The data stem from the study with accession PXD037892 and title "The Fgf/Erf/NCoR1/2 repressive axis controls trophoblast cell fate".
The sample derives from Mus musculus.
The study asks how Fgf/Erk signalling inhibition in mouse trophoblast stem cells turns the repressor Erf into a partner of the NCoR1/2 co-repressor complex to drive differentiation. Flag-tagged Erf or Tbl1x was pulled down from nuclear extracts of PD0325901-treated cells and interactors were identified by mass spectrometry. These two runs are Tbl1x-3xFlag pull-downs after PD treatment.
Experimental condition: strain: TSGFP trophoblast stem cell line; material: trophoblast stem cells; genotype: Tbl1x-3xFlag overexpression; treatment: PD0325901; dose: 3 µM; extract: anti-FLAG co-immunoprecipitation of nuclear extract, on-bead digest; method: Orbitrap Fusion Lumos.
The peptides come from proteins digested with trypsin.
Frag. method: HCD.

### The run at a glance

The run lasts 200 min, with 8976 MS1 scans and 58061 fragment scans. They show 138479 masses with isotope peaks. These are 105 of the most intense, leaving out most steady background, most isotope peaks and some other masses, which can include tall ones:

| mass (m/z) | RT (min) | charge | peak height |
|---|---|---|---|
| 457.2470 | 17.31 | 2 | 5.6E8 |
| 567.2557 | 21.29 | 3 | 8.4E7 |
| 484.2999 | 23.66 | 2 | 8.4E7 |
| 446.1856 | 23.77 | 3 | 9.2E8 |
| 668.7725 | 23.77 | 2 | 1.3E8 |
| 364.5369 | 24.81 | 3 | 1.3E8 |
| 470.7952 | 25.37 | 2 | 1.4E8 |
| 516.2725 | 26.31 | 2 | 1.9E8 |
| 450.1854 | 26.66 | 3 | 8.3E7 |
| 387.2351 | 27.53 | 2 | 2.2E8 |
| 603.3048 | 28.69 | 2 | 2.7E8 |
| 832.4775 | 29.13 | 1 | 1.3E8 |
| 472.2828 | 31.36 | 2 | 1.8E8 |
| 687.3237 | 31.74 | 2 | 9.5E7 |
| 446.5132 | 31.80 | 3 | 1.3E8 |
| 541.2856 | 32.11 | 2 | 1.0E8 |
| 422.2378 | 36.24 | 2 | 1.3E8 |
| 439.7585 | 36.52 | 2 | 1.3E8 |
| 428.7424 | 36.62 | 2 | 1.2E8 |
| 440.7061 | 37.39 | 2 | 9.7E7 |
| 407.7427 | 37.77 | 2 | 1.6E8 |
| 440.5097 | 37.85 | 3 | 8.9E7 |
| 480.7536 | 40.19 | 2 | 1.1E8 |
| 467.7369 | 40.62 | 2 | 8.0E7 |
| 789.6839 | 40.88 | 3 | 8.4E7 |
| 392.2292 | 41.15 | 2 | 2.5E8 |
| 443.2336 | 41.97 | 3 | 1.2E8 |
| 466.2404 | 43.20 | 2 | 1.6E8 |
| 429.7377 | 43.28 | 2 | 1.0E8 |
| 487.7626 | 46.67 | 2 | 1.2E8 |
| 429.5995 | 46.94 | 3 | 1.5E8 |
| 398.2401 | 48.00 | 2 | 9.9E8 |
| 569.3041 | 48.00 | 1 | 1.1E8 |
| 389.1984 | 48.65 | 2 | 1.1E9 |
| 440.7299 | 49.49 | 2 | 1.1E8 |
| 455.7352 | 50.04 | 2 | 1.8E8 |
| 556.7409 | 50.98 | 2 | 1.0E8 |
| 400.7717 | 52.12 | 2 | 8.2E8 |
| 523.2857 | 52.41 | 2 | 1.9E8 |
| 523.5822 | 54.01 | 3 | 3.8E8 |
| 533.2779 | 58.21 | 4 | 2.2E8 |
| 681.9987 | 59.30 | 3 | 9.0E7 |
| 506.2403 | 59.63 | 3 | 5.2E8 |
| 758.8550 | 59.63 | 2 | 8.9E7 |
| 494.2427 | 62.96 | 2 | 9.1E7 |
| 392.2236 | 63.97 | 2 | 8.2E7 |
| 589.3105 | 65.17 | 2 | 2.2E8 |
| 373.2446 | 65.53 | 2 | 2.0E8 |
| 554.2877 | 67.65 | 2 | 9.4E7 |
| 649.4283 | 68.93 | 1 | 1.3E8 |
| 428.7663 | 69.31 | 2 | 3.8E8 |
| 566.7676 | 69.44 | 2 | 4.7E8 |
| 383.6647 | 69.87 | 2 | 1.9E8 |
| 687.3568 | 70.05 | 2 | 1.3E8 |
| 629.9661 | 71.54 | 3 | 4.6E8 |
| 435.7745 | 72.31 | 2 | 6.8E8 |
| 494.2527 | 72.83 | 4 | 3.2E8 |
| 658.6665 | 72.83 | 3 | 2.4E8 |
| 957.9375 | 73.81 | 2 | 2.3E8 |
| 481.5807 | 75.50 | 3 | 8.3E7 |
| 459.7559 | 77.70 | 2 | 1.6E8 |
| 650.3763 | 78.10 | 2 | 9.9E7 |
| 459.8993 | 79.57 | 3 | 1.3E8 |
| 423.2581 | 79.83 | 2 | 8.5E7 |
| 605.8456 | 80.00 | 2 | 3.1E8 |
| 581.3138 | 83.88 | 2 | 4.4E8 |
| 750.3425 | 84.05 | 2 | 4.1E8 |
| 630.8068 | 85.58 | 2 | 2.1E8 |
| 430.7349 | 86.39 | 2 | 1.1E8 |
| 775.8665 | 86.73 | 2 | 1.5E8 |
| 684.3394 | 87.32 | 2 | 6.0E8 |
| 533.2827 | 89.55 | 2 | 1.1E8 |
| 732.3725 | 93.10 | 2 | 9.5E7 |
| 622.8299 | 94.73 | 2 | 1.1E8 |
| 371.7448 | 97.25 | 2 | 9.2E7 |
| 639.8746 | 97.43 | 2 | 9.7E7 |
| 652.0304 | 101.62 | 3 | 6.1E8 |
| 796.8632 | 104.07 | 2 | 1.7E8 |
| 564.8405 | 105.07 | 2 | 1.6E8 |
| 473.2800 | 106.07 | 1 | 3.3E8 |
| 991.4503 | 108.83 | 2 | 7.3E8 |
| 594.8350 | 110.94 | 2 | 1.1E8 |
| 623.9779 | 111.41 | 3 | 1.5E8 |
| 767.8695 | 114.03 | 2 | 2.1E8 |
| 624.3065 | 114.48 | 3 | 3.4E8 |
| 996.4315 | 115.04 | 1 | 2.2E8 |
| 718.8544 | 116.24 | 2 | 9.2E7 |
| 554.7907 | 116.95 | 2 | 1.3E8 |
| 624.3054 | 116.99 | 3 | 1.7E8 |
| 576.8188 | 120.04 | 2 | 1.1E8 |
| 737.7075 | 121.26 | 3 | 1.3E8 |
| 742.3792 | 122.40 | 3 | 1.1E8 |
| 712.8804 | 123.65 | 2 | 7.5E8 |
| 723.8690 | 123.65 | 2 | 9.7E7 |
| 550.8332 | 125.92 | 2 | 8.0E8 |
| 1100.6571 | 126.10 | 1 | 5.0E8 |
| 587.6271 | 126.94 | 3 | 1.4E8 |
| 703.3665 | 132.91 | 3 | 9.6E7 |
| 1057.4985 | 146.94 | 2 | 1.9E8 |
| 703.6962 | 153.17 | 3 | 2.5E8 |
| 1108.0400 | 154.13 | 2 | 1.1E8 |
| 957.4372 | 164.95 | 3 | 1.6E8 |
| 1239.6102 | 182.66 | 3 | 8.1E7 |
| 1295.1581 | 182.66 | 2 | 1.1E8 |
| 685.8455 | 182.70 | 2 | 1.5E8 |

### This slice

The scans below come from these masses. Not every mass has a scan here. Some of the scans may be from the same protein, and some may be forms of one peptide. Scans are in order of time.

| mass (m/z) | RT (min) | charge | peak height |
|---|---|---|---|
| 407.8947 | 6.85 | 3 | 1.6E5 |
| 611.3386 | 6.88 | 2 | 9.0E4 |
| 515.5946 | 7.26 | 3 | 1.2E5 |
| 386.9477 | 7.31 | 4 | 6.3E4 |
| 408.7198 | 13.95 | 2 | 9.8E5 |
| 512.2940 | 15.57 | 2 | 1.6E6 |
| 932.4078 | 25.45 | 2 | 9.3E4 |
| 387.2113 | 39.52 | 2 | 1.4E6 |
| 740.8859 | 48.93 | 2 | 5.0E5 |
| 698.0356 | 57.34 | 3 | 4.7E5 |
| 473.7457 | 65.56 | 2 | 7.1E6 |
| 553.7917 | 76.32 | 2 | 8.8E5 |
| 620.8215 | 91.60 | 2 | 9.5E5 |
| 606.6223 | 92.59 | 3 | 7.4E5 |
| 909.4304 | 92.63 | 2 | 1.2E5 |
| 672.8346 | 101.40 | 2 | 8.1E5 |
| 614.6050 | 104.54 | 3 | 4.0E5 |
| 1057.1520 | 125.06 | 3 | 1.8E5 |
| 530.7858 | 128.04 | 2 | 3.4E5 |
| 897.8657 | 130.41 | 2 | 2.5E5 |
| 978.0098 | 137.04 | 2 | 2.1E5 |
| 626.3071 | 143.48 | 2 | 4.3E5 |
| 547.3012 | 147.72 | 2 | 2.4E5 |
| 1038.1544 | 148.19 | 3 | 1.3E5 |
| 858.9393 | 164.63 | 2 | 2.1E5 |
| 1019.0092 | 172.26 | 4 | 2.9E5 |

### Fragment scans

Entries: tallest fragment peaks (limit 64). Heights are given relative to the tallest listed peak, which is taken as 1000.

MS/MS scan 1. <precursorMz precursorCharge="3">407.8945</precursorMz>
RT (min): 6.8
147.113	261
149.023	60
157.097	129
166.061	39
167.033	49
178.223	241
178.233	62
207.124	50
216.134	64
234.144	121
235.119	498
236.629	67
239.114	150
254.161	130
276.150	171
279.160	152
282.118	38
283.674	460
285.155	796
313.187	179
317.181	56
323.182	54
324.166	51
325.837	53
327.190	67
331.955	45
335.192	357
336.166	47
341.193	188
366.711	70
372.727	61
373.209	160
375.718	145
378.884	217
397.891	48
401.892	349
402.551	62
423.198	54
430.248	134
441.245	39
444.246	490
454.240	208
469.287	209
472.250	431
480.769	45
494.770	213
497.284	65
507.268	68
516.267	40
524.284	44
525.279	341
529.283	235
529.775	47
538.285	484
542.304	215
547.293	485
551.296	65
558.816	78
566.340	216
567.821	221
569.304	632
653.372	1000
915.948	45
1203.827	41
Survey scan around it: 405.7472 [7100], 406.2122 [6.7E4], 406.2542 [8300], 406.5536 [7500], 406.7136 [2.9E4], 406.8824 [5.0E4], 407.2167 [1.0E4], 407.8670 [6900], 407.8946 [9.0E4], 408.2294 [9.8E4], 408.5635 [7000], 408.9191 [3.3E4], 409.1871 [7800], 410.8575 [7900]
Putative IDs:
  SPRPSKPHTSK	near certain
Protein: Pre-mRNA-splicing factor CWC25 homolog (Cwc25, Q9DBF7)
Assignments: 653.372: b6, 285.155: y5²⁺, 569.304: y5, 235.119: int(PH), 444.246: b8²⁺, 538.285: b10²⁺, 472.250: y4, 335.192: y3, 401.892: precursor-H2O³⁺, 525.279: b5, 147.113: y1, 529.283: b10-H2O²⁺, 567.821: y10²⁺, 378.884: y10³⁺, 566.340: int(PRPSK), 494.770: b9²⁺, 469.287: int(RPSK), 454.240: y4-H2O, 341.193: b3, 313.187: int(PSK), 276.150: y5-H2O²⁺, 239.114: int(HT), 375.718: b7²⁺, 254.161: int(PR), 157.097: a2, 234.144: y2, 558.816: y10-H2O²⁺, 366.711: b7-H2O²⁺, 507.268: b5-H2O, 236.629: y4²⁺, 327.190: b6²⁺, 551.296: y5-H2O, 497.284: a5, 216.134: y2-H2O, 317.181: y3-H2O, 323.182: b3-H2O, 423.198: int(PHTS), 324.166: b3-NH3, 207.124: int(PH-CO), 529.775: b10-NH3²⁺, 336.166: int(PHT), 441.245: y8²⁺

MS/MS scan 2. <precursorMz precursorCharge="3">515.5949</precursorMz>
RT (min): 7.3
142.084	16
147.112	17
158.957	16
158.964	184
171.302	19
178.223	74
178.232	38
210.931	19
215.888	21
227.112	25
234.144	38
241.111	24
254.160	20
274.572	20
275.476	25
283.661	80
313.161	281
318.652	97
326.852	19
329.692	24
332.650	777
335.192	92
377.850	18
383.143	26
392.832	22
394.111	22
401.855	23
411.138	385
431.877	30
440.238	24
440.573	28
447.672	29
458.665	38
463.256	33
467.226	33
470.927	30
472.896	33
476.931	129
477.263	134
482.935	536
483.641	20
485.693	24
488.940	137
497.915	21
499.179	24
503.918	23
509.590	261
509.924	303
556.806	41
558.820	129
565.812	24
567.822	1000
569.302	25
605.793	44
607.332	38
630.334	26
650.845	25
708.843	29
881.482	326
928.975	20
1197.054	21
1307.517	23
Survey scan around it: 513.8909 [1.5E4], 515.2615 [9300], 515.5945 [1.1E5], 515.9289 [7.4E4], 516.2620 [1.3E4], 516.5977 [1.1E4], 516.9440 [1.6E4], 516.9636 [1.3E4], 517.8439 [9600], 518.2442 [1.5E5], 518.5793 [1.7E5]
Against scan 1, this peptide measures about 323.10 Da heavier. Shared peaks include that scan's y1, y2, y3, y5 and y10²⁺. Shifted by that mass, divided by the ion's charge: scan 1's b8²⁺ to 605.793 (b10²⁺ here).
Putative IDs:
  SRS[Phospho]PRPSKPHTSK	near certain
Protein: Pre-mRNA-splicing factor CWC25 homolog (Cwc25, Q9DBF7)
Assignments: 567.822: y10²⁺, 332.650: b5²⁺, 482.935: precursor-H3PO4³⁺, 411.138: b3, 881.482: y8, 509.924: precursor-H2O³⁺ iso1, 313.161: b3-H3PO4, 509.590: precursor-H2O³⁺, 558.820: y10-H2O²⁺, 335.192: y3, 283.661: b5-H3PO4²⁺, 605.793: b10²⁺, 556.806: b10-H3PO4²⁺, 234.144: y2, 607.332: b11-H3PO4²⁺, 383.143: a3, 650.845: b12-H3PO4²⁺, 569.302: y5, 227.112: b2-NH3, 394.111: b3-NH3, 254.160: int(PR), 147.112: y1

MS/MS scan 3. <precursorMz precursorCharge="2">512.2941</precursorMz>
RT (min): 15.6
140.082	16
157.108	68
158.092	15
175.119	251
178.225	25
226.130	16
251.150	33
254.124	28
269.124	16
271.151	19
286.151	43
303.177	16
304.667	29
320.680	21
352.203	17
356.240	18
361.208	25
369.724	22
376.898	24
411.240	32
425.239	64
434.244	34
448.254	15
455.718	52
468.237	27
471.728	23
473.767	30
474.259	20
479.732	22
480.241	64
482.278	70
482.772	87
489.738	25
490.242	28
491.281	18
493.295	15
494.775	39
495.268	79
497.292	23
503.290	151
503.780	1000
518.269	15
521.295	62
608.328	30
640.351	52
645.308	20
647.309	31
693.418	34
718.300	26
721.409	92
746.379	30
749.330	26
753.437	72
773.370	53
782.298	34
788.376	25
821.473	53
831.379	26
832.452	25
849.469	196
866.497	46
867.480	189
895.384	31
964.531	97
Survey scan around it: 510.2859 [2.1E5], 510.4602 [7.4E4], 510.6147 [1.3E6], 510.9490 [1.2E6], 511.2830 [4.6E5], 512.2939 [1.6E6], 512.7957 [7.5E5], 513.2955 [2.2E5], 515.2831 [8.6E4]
Putative IDs:
  RNIHSLQR	near certain
Protein: Pre-mRNA-splicing factor CWC25 homolog (Cwc25, Q9DBF7)
Assignments: 503.780: precursor-NH3²⁺, 175.119: y1, 849.469: b7, 867.480: y7, 503.290: y4, 721.409: b6, 753.437: y6, 157.108: y1-H2O, 425.239: b7²⁺, 521.295: b4, 821.473: a7, 640.351: y5, 286.151: y2-NH3, 434.244: y7²⁺, 693.418: a6, 251.150: int(IH), 608.328: b5, 304.667: b5²⁺, 254.124: b2-NH3, 361.208: b6²⁺, 320.680: y5²⁺, 271.151: b2, 356.240: a3, 352.203: b6-H2O²⁺, 303.177: y2, 158.092: y1-NH3

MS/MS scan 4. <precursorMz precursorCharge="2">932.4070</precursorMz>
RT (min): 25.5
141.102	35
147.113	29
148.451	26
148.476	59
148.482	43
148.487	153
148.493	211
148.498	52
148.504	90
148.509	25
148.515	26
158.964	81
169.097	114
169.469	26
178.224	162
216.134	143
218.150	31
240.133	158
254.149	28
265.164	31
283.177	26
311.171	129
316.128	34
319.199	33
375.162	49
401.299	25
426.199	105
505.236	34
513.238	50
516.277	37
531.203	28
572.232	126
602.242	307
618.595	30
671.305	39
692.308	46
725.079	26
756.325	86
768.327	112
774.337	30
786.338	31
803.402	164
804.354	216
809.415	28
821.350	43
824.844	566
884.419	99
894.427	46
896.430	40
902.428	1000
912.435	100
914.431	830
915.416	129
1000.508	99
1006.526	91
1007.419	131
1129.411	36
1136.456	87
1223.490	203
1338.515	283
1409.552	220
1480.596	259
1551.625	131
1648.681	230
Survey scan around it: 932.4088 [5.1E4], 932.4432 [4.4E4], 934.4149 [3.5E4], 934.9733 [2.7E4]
Putative IDs:
  SKPAAADSEGEEEEDTAK	near certain
Protein: ATP-binding cassette sub-family F member 1 (Abcf1, Q5RL55)
Assignments: 824.844: y16²⁺, 1338.515: y12, 1480.596: y14, 1648.681: y16, 1409.552: y13, 1223.490: y11, 240.133: int(PAA), 216.134: b2, 1551.625: y15, 1007.419: y9, 311.171: int(PAAA), 169.097: int(PA), 426.199: int(PAAAD), 1136.456: y10, 692.308: y6, 821.350: y7, 141.102: int(PA-CO), 319.199: y3, 218.150: y2, 147.113: y1

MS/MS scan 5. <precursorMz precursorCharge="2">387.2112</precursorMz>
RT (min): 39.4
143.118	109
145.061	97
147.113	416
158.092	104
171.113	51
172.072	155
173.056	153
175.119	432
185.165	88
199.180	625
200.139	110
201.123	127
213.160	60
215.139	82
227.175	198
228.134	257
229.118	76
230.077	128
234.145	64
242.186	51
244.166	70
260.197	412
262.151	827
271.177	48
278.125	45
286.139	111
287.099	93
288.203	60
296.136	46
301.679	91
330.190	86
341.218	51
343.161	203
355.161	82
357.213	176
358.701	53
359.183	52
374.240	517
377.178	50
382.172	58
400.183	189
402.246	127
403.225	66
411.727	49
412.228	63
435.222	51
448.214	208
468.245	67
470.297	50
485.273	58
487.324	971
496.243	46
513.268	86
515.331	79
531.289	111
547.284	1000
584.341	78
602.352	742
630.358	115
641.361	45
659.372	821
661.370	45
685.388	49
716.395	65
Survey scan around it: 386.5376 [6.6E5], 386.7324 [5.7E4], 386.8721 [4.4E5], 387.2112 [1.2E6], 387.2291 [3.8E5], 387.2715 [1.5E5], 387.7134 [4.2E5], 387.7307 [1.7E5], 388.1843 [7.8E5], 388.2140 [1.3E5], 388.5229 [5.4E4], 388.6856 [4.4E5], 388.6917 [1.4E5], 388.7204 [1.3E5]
Putative IDs:
  GGGDLNLK	near certain
Protein: Pre-mRNA-splicing factor CWC25 homolog (Cwc25, Q9DBF7)
Assignments: 487.324: y4, 659.372: y6, 602.352: y5, 374.240: y3, 147.113: y1, 260.197: y2, 228.134: int(LN), 343.161: int(DLN), 400.183: b5, 357.213: y3-NH3, 172.072: b3, 173.056: int(GD), 230.077: int(GGD), 201.123: int(DL-CO), 286.139: int(GDL), 200.139: int(LN-CO), 145.061: int(GD-CO), 287.099: b4, 301.679: y5²⁺, 330.190: y6²⁺, 584.341: y5-H2O, 229.118: int(DL), 244.166: y4²⁺, 716.395: y7, 382.172: b5-H2O, 358.701: y7²⁺, 242.186: y2-H2O, 341.218: int(LNL), 470.297: y4-NH3, 641.361: y6-H2O

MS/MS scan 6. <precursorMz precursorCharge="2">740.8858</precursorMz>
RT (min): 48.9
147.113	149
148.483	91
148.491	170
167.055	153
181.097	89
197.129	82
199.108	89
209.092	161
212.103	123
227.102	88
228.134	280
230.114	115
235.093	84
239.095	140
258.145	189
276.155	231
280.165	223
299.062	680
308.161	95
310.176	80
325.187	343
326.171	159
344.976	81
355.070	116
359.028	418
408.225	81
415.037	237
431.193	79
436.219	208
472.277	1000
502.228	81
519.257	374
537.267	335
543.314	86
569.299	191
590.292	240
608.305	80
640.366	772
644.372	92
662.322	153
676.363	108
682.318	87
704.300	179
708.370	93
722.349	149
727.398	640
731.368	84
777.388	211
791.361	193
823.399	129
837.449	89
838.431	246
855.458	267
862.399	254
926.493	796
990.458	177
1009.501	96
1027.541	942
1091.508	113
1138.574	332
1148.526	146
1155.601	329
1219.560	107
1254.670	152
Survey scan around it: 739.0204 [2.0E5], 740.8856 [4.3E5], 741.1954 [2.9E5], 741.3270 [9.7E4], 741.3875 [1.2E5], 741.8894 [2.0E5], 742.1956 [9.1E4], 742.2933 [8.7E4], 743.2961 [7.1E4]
Putative IDs:
  EPVQTAQSPAPVEK	near certain
Protein: SR-related and CTD-associated factor 8 (Scaf8, Q6DID3)
Assignments: 472.277: y4, 1027.541: y10, 926.493: y9, 640.366: y6, 727.398: y7, 325.187: int(PVQ), 537.267: b5-H2O, 1138.574: y11-NH3, 1155.601: y11, 228.134: int(VQ), 855.458: y8, 838.431: y8-NH3, 276.155: y2, 436.219: b4-H2O, 569.299: y11-H2O²⁺, 258.145: y2-H2O, 209.092: b2-H2O, 326.171: b3, 1254.670: y12, 147.113: y1, 823.399: b8-H2O, 212.103: int(QT-H2O), 230.114: int(QT), 676.363: y13²⁺, 1009.501: b10, 308.161: b3-H2O, 837.449: y8-H2O, 199.108: a2, 227.102: b2, 543.314: y5, 197.129: int(PV), 608.305: b6-H2O

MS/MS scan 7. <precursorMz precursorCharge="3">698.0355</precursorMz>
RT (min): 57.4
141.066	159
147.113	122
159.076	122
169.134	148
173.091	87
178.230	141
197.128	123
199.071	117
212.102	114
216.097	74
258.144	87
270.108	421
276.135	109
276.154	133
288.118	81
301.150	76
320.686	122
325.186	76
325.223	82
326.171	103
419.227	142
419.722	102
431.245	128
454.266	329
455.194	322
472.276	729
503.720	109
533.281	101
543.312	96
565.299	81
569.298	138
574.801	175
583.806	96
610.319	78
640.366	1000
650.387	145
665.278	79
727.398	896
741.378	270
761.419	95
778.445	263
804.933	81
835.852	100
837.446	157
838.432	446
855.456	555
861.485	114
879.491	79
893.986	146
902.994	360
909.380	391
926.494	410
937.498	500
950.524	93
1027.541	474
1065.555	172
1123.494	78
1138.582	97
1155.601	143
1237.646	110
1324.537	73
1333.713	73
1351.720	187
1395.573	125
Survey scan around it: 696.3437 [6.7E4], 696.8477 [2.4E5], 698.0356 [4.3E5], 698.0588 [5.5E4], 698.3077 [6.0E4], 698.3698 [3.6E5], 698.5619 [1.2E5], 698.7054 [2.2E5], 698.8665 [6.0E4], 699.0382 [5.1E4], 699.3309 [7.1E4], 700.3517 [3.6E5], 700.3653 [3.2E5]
Compared with scan 6, the neutral mass is about 611.33 Da heavier. The peaks in common include scan 6's y4, y5, y6, y7, y8, y9, y10 and y11. Shifted by that mass: scan 6's b2 to 838.432 (b8 here), b3 to 937.498 (b9 here).
Putative IDs:
  ASEPVKEPVQTAQSPAPVEK	near certain
Protein: SR-related and CTD-associated factor 8 (Scaf8, Q6DID3)
Assignments: 640.366: y6, 727.398: y7, 472.276: y4, 855.456: y8, 937.498: b9, 1027.541: y10, 838.432: b8, 270.108: b3-H2O, 926.494: y9, 902.994: y17²⁺, 454.266: y4-H2O, 741.378: b7, 1351.720: y13, 574.801: b11-H2O²⁺, 1065.555: b10, 141.066: b2-H2O, 837.446: y8-H2O, 169.134: int(PV-CO), 893.986: y17-H2O²⁺, 650.387: int(PVKEPV), 1155.601: y11, 419.227: y8-H2O²⁺, 569.298: y11-H2O²⁺, 276.154: y2, 197.128: int(PV), 147.113: y1, 320.686: y6²⁺, 159.076: b2, 1237.646: b12, 326.171: int(EPV), 419.722: b8²⁺, 533.281: b10²⁺, 1138.582: y11-NH3, 543.312: y5, 583.806: b11²⁺, 173.091: int(TA), 258.144: y2-H2O, 325.223: int(PVK), 288.118: b3, 804.933: y15²⁺, 610.319: b12-H2O²⁺, 325.186: int(PVQ), 301.150: int(QTA), 216.097: int(QS), 1333.713: y13-H2O

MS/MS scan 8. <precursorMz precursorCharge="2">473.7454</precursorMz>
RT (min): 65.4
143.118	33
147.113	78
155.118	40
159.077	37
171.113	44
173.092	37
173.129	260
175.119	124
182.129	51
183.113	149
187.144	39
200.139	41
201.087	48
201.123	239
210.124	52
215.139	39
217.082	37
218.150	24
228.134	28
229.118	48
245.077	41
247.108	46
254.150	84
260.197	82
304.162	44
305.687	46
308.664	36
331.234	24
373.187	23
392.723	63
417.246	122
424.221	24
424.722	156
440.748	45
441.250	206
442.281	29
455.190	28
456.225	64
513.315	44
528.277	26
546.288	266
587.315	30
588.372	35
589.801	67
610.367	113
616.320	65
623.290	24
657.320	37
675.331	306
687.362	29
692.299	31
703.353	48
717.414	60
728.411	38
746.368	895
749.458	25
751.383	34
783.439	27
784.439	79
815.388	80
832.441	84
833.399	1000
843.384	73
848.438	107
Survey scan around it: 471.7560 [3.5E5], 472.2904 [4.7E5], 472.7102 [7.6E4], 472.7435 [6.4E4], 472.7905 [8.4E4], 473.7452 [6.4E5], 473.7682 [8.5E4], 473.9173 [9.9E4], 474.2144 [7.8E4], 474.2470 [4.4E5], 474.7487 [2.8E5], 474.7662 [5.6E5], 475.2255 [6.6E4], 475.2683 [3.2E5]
Putative IDs:
  LSAEELER	near certain
Protein: Pre-mRNA-splicing factor CWC25 homolog (Cwc25, Q9DBF7)
Assignments: 833.399: y7, 746.368: y6, 675.331: y5, 546.288: y4, 173.129: a2, 201.123: b2, 183.113: b2-H2O, 175.119: y1, 417.246: y3, 254.150: b3-H2O, 815.388: y7-H2O, 201.087: int(AE), 304.162: y2, 159.077: int(SA), 657.320: y5-H2O, 173.092: int(AE-CO), 528.277: y4-H2O

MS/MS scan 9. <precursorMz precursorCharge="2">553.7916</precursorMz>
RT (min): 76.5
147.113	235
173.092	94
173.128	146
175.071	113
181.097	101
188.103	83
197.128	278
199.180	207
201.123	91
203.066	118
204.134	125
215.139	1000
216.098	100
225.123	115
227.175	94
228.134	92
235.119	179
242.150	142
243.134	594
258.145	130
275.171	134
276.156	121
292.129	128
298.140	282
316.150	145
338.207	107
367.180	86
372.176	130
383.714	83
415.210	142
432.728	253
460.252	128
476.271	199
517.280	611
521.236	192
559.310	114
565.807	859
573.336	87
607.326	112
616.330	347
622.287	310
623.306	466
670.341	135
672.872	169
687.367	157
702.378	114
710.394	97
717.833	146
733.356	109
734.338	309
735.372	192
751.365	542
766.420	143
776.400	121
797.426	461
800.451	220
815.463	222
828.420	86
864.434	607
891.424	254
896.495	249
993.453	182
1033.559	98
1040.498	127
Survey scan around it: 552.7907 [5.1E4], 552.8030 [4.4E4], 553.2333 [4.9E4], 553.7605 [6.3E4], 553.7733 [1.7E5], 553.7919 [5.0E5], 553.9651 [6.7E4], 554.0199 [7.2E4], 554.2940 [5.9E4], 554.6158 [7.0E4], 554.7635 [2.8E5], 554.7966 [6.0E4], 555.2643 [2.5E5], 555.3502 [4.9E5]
Putative IDs:
  ELLQM[Oxidation]SLEK	near certain
Protein: Pre-mRNA-splicing factor CWC25 homolog (Cwc25, Q9DBF7)
Assignments: 215.139: a2, 243.134: b2, 751.365: y6, 623.306: y5, 734.338: y6-NH3, 432.728: y7²⁺, 147.113: y1, 800.451: y7-CH4SO, 476.271: y4, 687.367: y6-CH4SO, 258.145: y2-H2O, 276.156: y2, 225.123: b2-H2O, 559.310: y5-CH4SO, 733.356: y6-H2O, 338.207: b3-H2O, 367.180: y6-H2O²⁺

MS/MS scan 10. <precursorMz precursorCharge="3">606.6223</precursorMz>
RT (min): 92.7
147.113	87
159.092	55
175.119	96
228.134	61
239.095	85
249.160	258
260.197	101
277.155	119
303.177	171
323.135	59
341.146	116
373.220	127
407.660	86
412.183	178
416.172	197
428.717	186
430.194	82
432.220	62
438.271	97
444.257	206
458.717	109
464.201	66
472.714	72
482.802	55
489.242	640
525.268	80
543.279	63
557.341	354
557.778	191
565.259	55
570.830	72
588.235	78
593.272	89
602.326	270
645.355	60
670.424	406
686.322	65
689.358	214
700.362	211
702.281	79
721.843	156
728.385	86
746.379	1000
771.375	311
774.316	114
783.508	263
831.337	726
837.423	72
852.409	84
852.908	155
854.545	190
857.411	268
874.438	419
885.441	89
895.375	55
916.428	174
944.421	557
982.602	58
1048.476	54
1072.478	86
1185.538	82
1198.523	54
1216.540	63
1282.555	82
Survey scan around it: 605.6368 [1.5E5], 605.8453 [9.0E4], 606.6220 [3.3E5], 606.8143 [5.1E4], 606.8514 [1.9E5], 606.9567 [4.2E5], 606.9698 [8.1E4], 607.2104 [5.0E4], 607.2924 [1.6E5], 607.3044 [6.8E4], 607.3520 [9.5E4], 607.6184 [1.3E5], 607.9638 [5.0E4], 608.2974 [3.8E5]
Putative IDs:
  DSDRNWGLQGSLGEQR	near certain
Protein: a variant or close relative of Pre-mRNA-splicing factor CWC25 homolog (Cwc25, Q9DBF7)
Assignments: 746.379: y7, 831.337: b7, 489.242: y4, 944.421: b8, 874.438: y8, 602.326: y5, 857.411: y8-NH3, 689.358: y6, 416.172: b7²⁺, 428.717: y8-H2O²⁺, 916.428: a8, 303.177: y2, 774.316: b6, 175.119: y1, 1072.478: b9, 407.660: b7-NH3²⁺, 588.235: b5, 472.714: b8²⁺, 464.201: b8-NH3²⁺, 1216.540: b11, 432.220: y3, 159.092: W immonium, 565.259: b10²⁺, 1198.523: b11-H2O

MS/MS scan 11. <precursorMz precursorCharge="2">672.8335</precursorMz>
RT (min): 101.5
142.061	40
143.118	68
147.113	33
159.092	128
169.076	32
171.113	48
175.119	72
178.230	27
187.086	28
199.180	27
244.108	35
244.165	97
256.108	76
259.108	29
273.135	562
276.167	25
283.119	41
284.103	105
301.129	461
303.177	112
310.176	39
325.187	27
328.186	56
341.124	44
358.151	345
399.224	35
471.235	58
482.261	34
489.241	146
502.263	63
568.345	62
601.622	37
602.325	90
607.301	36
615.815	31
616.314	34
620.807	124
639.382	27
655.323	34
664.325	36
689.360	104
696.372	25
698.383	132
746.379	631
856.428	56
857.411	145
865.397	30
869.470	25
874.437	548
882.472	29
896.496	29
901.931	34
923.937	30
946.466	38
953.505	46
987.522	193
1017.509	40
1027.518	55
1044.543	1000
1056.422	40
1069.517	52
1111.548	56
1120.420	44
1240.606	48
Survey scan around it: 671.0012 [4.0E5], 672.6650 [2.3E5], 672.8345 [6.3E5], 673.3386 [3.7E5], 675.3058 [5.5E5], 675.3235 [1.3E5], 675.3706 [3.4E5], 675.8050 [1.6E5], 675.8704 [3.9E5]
Against scan 10, this peptide measures about 473.19 Da lighter. Shared peaks include scan 10's y1, y2, y4, y5, y6, y7 and y8. Moved by the same mass: that scan's b6 to 301.129 (b2 here), b7 to 358.151 (b3 here), b8 to 471.235 (b4 here).
Putative IDs:
  NWGLQGSLGEQR	near certain
Protein: a variant or close relative of Pre-mRNA-splicing factor CWC25 homolog (Cwc25, Q9DBF7)
Assignments: 1044.543: y10, 746.379: y7, 273.135: a2, 874.437: y8, 301.129: b2, 358.151: b3, 987.522: y9, 489.241: y4, 857.411: y8-NH3, 159.092: W immonium, 303.177: y2, 284.103: b2-NH3, 689.360: y6, 602.325: y5, 175.119: y1, 143.118: int(GL-CO), 471.235: b4, 856.428: b8, 1027.518: y10-NH3, 171.113: int(GL), 341.124: b3-NH3, 283.119: b2-H2O, 664.325: precursor-NH3²⁺, 607.301: y11-NH3²⁺, 244.108: int(WG), 616.314: y11²⁺ iso1, 615.815: y11²⁺

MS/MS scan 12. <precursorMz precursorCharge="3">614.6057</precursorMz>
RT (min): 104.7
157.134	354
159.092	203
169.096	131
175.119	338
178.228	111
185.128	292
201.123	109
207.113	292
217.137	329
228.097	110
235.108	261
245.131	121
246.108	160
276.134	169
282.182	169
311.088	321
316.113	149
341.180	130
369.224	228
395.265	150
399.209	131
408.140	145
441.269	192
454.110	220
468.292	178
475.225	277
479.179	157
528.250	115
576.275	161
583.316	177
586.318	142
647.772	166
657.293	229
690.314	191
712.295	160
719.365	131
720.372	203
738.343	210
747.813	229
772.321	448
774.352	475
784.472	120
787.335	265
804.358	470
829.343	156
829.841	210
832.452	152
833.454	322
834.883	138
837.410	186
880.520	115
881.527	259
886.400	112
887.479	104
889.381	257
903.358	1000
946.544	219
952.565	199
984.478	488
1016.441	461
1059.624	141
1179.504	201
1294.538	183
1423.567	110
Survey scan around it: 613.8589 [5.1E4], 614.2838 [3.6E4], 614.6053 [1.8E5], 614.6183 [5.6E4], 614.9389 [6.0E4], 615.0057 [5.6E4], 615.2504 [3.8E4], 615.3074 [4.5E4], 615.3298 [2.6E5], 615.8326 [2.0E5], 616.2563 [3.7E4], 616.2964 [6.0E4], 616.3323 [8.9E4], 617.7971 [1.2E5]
Putative IDs:
  LAYAEDYIMDEEHSR	near certain
Protein: Steroid hormone receptor ERR2 (Esrrb, Q61539)
Assignments: 903.358: y7, 1016.441: y8, 772.321: y6, 157.134: a2, 175.119: y1, 185.128: b2, 657.293: y5, 747.813: y12²⁺, 829.841: y13²⁺ iso1, 1179.504: y9, 1294.538: y10, 647.772: y10²⁺, 712.295: y11²⁺, 479.179: int(YAED), 829.343: y13²⁺, 316.113: int(AED), 408.140: int(EDY), 399.209: y3, 528.250: y4, 1423.567: y11

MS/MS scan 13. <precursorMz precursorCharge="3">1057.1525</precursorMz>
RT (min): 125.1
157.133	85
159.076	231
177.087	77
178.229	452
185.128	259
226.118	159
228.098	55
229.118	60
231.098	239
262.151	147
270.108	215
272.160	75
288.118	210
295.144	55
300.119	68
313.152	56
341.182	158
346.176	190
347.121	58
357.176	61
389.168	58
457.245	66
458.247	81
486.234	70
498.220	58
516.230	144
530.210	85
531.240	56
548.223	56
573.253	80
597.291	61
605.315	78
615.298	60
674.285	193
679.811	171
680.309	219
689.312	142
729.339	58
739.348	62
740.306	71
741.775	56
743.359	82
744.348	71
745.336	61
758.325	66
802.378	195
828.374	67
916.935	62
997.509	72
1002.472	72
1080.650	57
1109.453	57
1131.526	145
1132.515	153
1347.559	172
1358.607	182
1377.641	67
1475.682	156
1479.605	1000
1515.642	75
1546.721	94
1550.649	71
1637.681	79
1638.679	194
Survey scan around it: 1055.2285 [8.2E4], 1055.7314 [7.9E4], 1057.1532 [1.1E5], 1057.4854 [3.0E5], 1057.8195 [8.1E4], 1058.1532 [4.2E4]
Putative IDs:
  LASSGDVDKEESGTVAGVESEAVVESTETEGT	very likely
Protein: SR-related and CTD-associated factor 8 (Scaf8, Q6DID3)
Assignments: 185.128: b2, 159.076: y2-H2O, 680.309: b14-H2O²⁺ iso1, 288.118: y3-H2O, 802.378: b17²⁺, 1358.607: b14-H2O, 679.811: b14-H2O²⁺, 341.182: b4-H2O, 1475.682: b15, 1546.721: b16, 157.133: a2, 177.087: y2, 272.160: b3, 1002.472: b10, 357.176: int(AGVE), 745.336: b8, 729.339: b15-H2O²⁺, 389.168: y4-H2O, 347.121: int(SSGD), 531.240: b6

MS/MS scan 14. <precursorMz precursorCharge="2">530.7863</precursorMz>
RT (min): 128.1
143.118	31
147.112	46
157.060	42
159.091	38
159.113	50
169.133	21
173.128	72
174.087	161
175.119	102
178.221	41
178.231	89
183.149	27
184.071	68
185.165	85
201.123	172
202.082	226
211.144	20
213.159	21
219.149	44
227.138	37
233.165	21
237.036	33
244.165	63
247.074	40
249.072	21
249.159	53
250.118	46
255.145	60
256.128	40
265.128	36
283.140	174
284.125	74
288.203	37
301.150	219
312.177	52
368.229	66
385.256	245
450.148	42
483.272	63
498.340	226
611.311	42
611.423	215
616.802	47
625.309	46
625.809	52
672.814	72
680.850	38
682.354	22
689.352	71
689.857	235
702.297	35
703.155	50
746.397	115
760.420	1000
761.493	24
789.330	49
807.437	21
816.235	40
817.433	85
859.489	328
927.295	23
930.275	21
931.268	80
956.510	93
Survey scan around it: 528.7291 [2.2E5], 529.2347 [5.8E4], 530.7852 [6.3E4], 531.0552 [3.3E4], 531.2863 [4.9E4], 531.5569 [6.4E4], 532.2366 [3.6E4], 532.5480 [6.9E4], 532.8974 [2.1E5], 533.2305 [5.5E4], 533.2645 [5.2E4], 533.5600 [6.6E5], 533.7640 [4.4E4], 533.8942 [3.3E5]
Putative IDs:
  NSVC[Methylthio]IIPLR	near certain
Protein: U3 small nucleolar RNA-interacting protein 2 (Rrp9, Q91WM3)
Assignments: 760.420: y6, 859.489: y7, 385.256: y3, 202.082: b2, 498.340: y4, 301.150: b3, 611.423: y5, 283.140: b3-H2O, 174.087: a2, 175.119: y1, 284.125: b3-NH3, 184.071: b2-H2O, 368.229: y3-NH3, 450.148: b4, 288.203: y2, 183.149: int(IP-CO), 249.072: int(VC[Methylthio]), 211.144: int(IP)

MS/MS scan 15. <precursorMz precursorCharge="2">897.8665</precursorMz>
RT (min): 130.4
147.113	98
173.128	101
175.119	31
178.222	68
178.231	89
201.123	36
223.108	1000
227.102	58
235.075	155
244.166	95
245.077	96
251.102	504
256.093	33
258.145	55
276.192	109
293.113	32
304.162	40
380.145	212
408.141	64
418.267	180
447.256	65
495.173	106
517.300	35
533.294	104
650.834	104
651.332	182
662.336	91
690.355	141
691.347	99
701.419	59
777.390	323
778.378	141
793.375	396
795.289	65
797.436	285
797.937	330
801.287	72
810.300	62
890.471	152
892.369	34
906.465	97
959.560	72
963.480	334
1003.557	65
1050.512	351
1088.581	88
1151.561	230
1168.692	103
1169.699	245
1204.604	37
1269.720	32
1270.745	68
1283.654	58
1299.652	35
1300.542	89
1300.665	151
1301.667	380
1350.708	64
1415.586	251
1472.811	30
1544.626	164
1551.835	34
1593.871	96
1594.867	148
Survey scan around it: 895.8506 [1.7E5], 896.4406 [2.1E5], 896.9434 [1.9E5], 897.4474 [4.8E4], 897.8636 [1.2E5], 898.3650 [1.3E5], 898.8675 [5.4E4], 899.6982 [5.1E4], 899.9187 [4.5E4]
Putative IDs:
  SYEDC[Methylthio]TSGIMEDSAIK	near certain
Protein: Steroid hormone receptor ERR2 (Esrrb, Q61539)
Assignments: 223.108: a2, 251.102: b2, 793.375: y7, 1050.512: y10, 963.480: y9, 1415.586: y13, 1151.561: y11, 380.145: b3, 418.267: y4, 1544.626: y14, 495.173: b4, 533.294: y5, 147.113: y1, 906.465: y8, 245.077: int(ED), 662.336: y6, 408.141: int(YED), 258.145: int(SGI), 293.113: int(YE)

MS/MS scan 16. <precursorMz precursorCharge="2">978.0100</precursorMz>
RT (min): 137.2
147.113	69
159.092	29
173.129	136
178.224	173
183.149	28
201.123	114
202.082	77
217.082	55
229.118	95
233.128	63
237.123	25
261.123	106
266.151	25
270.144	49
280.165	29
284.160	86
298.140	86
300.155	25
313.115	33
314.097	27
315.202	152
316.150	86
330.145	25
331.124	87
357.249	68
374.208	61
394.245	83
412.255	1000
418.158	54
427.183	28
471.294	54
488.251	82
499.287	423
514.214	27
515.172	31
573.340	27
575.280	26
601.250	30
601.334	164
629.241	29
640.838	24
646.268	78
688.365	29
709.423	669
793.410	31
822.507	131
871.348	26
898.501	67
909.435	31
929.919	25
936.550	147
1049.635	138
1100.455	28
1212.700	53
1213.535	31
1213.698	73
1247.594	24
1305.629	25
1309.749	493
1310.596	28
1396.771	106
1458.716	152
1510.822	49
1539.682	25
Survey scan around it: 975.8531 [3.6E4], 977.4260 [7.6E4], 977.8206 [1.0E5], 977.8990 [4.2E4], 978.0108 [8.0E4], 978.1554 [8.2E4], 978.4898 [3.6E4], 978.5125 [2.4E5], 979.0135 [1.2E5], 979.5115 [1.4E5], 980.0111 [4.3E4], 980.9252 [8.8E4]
Putative IDs:
  LDSENSPYLNLPISPPAK	near certain
Protein: Steroid hormone receptor ERR2 (Esrrb, Q61539)
Assignments: 412.255: y4, 709.423: y7, 1309.749: y12, 499.287: y5, 601.334: int(PYLNL), 315.202: y3, 936.550: y9, 1049.635: y10, 822.507: y8, 201.123: a2, 1396.771: y13, 261.123: int(PY), 229.118: b2, 331.124: int(SEN), 316.150: b3, 298.140: b3-H2O, 394.245: y4-H2O, 488.251: int(PYLN), 646.268: b6, 202.082: int(NS), 1213.698: y11 iso1, 147.113: y1, 233.128: int(PY-CO), 374.208: int(PYL), 217.082: int(SE), 418.158: int(SENS), 1212.700: y11, 1510.822: y14, 313.115: int(SEN-H2O), 629.241: b6-NH3, 427.183: b4-H2O, 266.151: int(PPA)

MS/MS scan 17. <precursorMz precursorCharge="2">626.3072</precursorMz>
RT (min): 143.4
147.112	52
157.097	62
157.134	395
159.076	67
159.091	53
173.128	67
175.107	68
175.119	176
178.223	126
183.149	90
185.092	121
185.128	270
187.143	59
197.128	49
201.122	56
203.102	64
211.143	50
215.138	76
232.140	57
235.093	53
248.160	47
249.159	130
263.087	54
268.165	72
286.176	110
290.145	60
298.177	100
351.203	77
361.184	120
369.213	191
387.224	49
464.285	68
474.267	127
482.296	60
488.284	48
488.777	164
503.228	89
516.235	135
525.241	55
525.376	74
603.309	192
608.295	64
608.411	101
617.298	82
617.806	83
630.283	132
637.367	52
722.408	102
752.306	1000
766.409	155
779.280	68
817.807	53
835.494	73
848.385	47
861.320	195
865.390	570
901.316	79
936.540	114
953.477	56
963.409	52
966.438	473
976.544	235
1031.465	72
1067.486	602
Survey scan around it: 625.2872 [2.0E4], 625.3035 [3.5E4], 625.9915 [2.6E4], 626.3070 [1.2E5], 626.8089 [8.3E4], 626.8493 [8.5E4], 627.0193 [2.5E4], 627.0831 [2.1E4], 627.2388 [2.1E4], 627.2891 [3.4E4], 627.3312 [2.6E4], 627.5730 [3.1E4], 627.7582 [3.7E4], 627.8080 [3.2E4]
Putative IDs:
  ALTTLC[Methylthio]ELADR	near certain
Protein: Steroid hormone receptor ERR2 (Esrrb, Q61539)
Assignments: 752.306: y6, 1067.486: y9, 865.390: y7, 966.438: y8, 157.134: a2, 185.128: b2, 603.309: y5, 369.213: b4-H2O, 175.119: y1, 474.267: y4, 185.092: int(TT-H2O), 361.184: y3, 286.176: b3, 617.298: precursor-H2O²⁺, 215.138: int(LT), 268.165: b3-H2O, 175.107: int(TT-CO), 203.102: int(TT), 290.145: y2, 482.296: b5-H2O, 187.143: int(LT-CO), 525.241: y9-H2O²⁺, 263.087: int(LC[Methylthio]), 235.093: int(LC[Methylthio]-CO), 197.128: int(LT-H2O), 387.224: b4

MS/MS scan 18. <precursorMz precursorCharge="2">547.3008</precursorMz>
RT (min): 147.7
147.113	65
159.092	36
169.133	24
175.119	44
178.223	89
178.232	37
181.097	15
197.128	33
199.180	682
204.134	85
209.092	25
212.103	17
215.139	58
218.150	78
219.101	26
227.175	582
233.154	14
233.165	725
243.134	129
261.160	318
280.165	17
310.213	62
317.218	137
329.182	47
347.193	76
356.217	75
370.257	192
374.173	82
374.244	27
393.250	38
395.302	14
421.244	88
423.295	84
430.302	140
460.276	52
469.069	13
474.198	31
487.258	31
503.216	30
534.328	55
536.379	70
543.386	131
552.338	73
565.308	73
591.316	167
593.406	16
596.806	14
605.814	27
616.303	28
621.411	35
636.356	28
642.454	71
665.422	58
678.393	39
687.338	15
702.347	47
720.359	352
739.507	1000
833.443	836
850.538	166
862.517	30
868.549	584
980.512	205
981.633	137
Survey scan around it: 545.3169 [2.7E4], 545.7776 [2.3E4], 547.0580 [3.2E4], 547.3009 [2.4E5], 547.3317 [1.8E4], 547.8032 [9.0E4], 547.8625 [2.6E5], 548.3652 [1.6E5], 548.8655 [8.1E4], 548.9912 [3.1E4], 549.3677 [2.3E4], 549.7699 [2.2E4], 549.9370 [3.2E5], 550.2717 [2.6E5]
Putative IDs:
  LFLEMLEAK	near certain
Protein: Steroid hormone receptor ERR2 (Esrrb, Q61539) (or a close relative)
Assignments: 833.443: y7, 233.165: a2, 720.359: y6, 261.160: b2, 980.512: y8, 591.316: y5, 374.173: int(LEM), 218.150: y2, 347.193: y3, 147.113: y1, 460.276: y4, 702.347: y6-H2O, 329.182: y3-H2O, 487.258: int(LEML), 503.216: int(EMLE), 374.244: b3
Likely interfering peptide: LLEPVLLLGK, 2+, precursor 547.86. Ions: 204.134: y2, 227.175: b2, 317.218: y3, 356.217: b3, 430.302: y4, 543.386: y5, 552.338: b5, 642.454: y6, 665.422: b6, 739.507: y7, 868.549: y8, 981.633: y9

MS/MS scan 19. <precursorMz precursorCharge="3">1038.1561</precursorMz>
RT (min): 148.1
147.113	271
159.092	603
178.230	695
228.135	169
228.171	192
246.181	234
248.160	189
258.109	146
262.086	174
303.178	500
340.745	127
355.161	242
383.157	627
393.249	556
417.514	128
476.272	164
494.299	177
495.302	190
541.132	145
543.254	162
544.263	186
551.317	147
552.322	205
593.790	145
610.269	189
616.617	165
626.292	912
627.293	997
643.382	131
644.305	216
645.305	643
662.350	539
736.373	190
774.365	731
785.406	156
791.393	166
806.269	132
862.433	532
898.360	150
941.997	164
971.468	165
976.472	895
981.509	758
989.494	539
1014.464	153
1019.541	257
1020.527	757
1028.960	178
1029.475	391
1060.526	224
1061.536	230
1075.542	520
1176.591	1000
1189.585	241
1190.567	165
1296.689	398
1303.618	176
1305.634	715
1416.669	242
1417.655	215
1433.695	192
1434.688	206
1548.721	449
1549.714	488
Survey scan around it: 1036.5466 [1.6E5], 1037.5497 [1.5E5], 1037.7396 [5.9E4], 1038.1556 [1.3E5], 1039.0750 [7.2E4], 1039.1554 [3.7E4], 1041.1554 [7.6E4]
Putative IDs:
  VKVDDLDGFAEGGM[Oxidation]IDQETVNAEWETVK via the M+1 peak	near certain
Protein: SR-related and CTD-associated factor 8 (Scaf8, Q6DID3)
Assignments: 1176.591: y10, 976.472: y8, 774.365: y6-NH3, 1305.634: y11, 159.092: W immonium, 989.494: b9, 662.350: y5, 862.433: y7, 1075.542: y9, 1549.714: y13 iso1, 1548.721: y13, 147.113: y1, 1416.669: y12-NH3, 1189.585: b11, 246.181: y2, 1061.536: b10 iso1, 1060.526: b10, 1434.688: y12 iso1, 228.171: b2, 1433.695: y12, 1303.618: b13, 262.086: int(GGM[Oxidation]), 791.393: y6, 476.272: y4, 785.406: b7, 258.109: int(QE)

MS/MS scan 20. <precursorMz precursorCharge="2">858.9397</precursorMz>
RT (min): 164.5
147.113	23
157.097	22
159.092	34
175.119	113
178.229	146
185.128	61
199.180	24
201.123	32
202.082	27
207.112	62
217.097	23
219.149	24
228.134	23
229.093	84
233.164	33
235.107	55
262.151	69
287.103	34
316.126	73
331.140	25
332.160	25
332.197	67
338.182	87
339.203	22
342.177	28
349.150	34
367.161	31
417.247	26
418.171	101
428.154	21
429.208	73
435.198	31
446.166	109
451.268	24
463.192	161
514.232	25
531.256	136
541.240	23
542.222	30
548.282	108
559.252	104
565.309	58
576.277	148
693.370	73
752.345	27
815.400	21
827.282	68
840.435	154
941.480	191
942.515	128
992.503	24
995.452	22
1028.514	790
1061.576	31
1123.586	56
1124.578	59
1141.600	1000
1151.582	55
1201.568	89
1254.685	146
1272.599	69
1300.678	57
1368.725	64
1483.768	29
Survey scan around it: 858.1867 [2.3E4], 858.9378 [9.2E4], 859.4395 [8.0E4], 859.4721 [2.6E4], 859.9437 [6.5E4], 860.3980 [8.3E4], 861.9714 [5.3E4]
Putative IDs:
  FSNNIISTFQNLYR	near certain
Protein: SR-related and CTD-associated factor 8 (Scaf8, Q6DID3)
Assignments: 1141.600: y9, 1028.514: y8, 941.480: y7, 463.192: b4, 840.435: y6, 576.277: b5, 1254.685: y10, 175.119: y1, 446.166: b4-NH3, 548.282: y4-NH3, 559.252: b5-NH3, 338.182: y2, 229.093: int(NN), 429.208: int(SNNI), 693.370: y5, 316.126: int(SNN), 1368.725: y11, 207.112: a2, 1124.578: y9-NH3, 565.309: y4, 1123.586: y9-H2O, 235.107: b2, 349.150: b3, 201.123: int(IS), 435.198: a4, 342.177: int(NNI), 202.082: int(SN), 331.140: b3-H2O, 451.268: y3, 217.097: b2-H2O, 228.134: int(NI)

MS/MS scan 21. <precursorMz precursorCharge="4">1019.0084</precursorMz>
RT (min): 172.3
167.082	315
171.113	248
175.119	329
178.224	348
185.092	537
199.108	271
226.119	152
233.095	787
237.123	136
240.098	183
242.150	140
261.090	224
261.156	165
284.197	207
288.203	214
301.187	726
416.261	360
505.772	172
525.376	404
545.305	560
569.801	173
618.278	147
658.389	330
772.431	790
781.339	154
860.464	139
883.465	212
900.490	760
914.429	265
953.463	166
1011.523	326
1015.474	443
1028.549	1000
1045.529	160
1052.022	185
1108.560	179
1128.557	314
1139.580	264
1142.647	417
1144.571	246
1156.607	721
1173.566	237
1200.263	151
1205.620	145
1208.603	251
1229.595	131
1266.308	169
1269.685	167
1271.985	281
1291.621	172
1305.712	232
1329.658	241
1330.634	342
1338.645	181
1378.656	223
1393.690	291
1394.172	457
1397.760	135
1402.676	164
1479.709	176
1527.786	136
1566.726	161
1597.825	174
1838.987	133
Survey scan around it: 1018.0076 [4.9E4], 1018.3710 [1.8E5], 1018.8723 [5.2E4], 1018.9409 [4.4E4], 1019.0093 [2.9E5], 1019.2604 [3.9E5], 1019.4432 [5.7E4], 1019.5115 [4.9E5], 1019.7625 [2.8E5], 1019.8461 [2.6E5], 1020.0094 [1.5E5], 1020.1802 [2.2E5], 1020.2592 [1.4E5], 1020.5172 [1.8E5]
Putative IDs:
  EMPTPQLSHVSESVNNSIFHQIAEQLQQQNLEQLR	very likely
Protein: SR-related and CTD-associated factor 8 (Scaf8, Q6DID3)
Assignments: 1028.549: y8, 772.431: y6, 233.095: a2, 900.490: y7, 1156.607: y9, 545.305: y4, 416.261: y3, 658.389: y5, 175.119: y1, 1011.523: y8-NH3, 199.108: int(PT), 1139.580: y9-NH3, 171.113: int(PT-CO), 261.090: b2, 288.203: y2, 883.465: y7-NH3, 1338.645: b24²⁺, 1597.825: y13, 569.801: y9-H2O²⁺, 505.772: y8-H2O²⁺, 1269.685: y10, 1402.676: b25²⁺, 226.119: int(PQ), 1205.620: y31³⁺, 242.150: int(QL), 1397.760: y11, 1838.987: y15, 1229.595: b22-H2O²⁺

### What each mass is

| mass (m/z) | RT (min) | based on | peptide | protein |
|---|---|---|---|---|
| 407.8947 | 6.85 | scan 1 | SPRPSKPHTSK | Cwc25 |
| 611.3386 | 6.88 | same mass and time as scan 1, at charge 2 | SPRPSKPHTSK | Cwc25 |
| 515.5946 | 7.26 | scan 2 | SRS[Phospho]PRPSKPHTSK | Cwc25 |
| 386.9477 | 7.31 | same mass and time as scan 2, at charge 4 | SRS[Phospho]PRPSKPHTSK | Cwc25 |
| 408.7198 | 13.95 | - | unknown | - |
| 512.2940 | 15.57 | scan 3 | RNIHSLQR | Cwc25 |
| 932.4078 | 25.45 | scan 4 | SKPAAADSEGEEEEDTAK | Abcf1 |
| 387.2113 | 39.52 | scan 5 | GGGDLNLK | Cwc25 |
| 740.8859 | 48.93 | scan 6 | EPVQTAQSPAPVEK | Scaf8 |
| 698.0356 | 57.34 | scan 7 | ASEPVKEPVQTAQSPAPVEK | Scaf8 |
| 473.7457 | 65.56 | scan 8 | LSAEELER | Cwc25 |
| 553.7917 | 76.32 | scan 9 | ELLQM[Oxidation]SLEK | Cwc25 |
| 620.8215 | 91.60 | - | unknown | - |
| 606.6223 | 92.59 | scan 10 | DSDRNWGLQGSLGEQR | a variant or close relative of Cwc25 |
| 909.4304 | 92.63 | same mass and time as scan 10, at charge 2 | DSDRNWGLQGSLGEQR | a variant or close relative of Cwc25 |
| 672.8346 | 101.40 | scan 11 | NWGLQGSLGEQR | a variant or close relative of Cwc25 |
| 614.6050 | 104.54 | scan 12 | LAYAEDYIMDEEHSR | Esrrb |
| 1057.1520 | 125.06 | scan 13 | LASSGDVDKEESGTVAGVESEAVVESTETEGT | Scaf8 |
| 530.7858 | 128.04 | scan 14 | NSVC[Methylthio]IIPLR | Rrp9 |
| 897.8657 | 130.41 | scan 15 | SYEDC[Methylthio]TSGIMEDSAIK | Esrrb |
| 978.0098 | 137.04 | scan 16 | LDSENSPYLNLPISPPAK | Esrrb |
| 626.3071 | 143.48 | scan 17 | ALTTLC[Methylthio]ELADR | Esrrb |
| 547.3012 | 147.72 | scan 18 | LFLEMLEAK | Esrrb (or a close relative) |
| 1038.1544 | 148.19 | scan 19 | VKVDDLDGFAEGGM[Oxidation]IDQETVNAEWETVK via the M+1 peak | Scaf8 |
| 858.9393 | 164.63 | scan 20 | FSNNIISTFQNLYR | Scaf8 |
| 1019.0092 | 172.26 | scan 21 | EMPTPQLSHVSESVNNSIFHQIAEQLQQQNLEQLR | Scaf8 |

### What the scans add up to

- Scans 1, 2, 3, 5, 8, 9, 10 and 11: 8 peptides of Pre-mRNA-splicing factor CWC25 homolog (Cwc25, Q9DBF7) or of its close relatives.
- Scans 6, 7, 13, 19, 20 and 21: 6 peptides of SR-related and CTD-associated factor 8 (Scaf8, Q6DID3). These scans cover residues 88-101, 282-316, 576-623 and 1237-1268 of its 1268 residues.
- Scans 12, 15, 16, 17 and 18: 5 peptides of Steroid hormone receptor ERR2 (Esrrb, Q61539). These scans cover residues 75-90, 189-206, 239-249, 299-313 and 424-432 of its 433 residues. 1 of the peptides could also come from a close relative.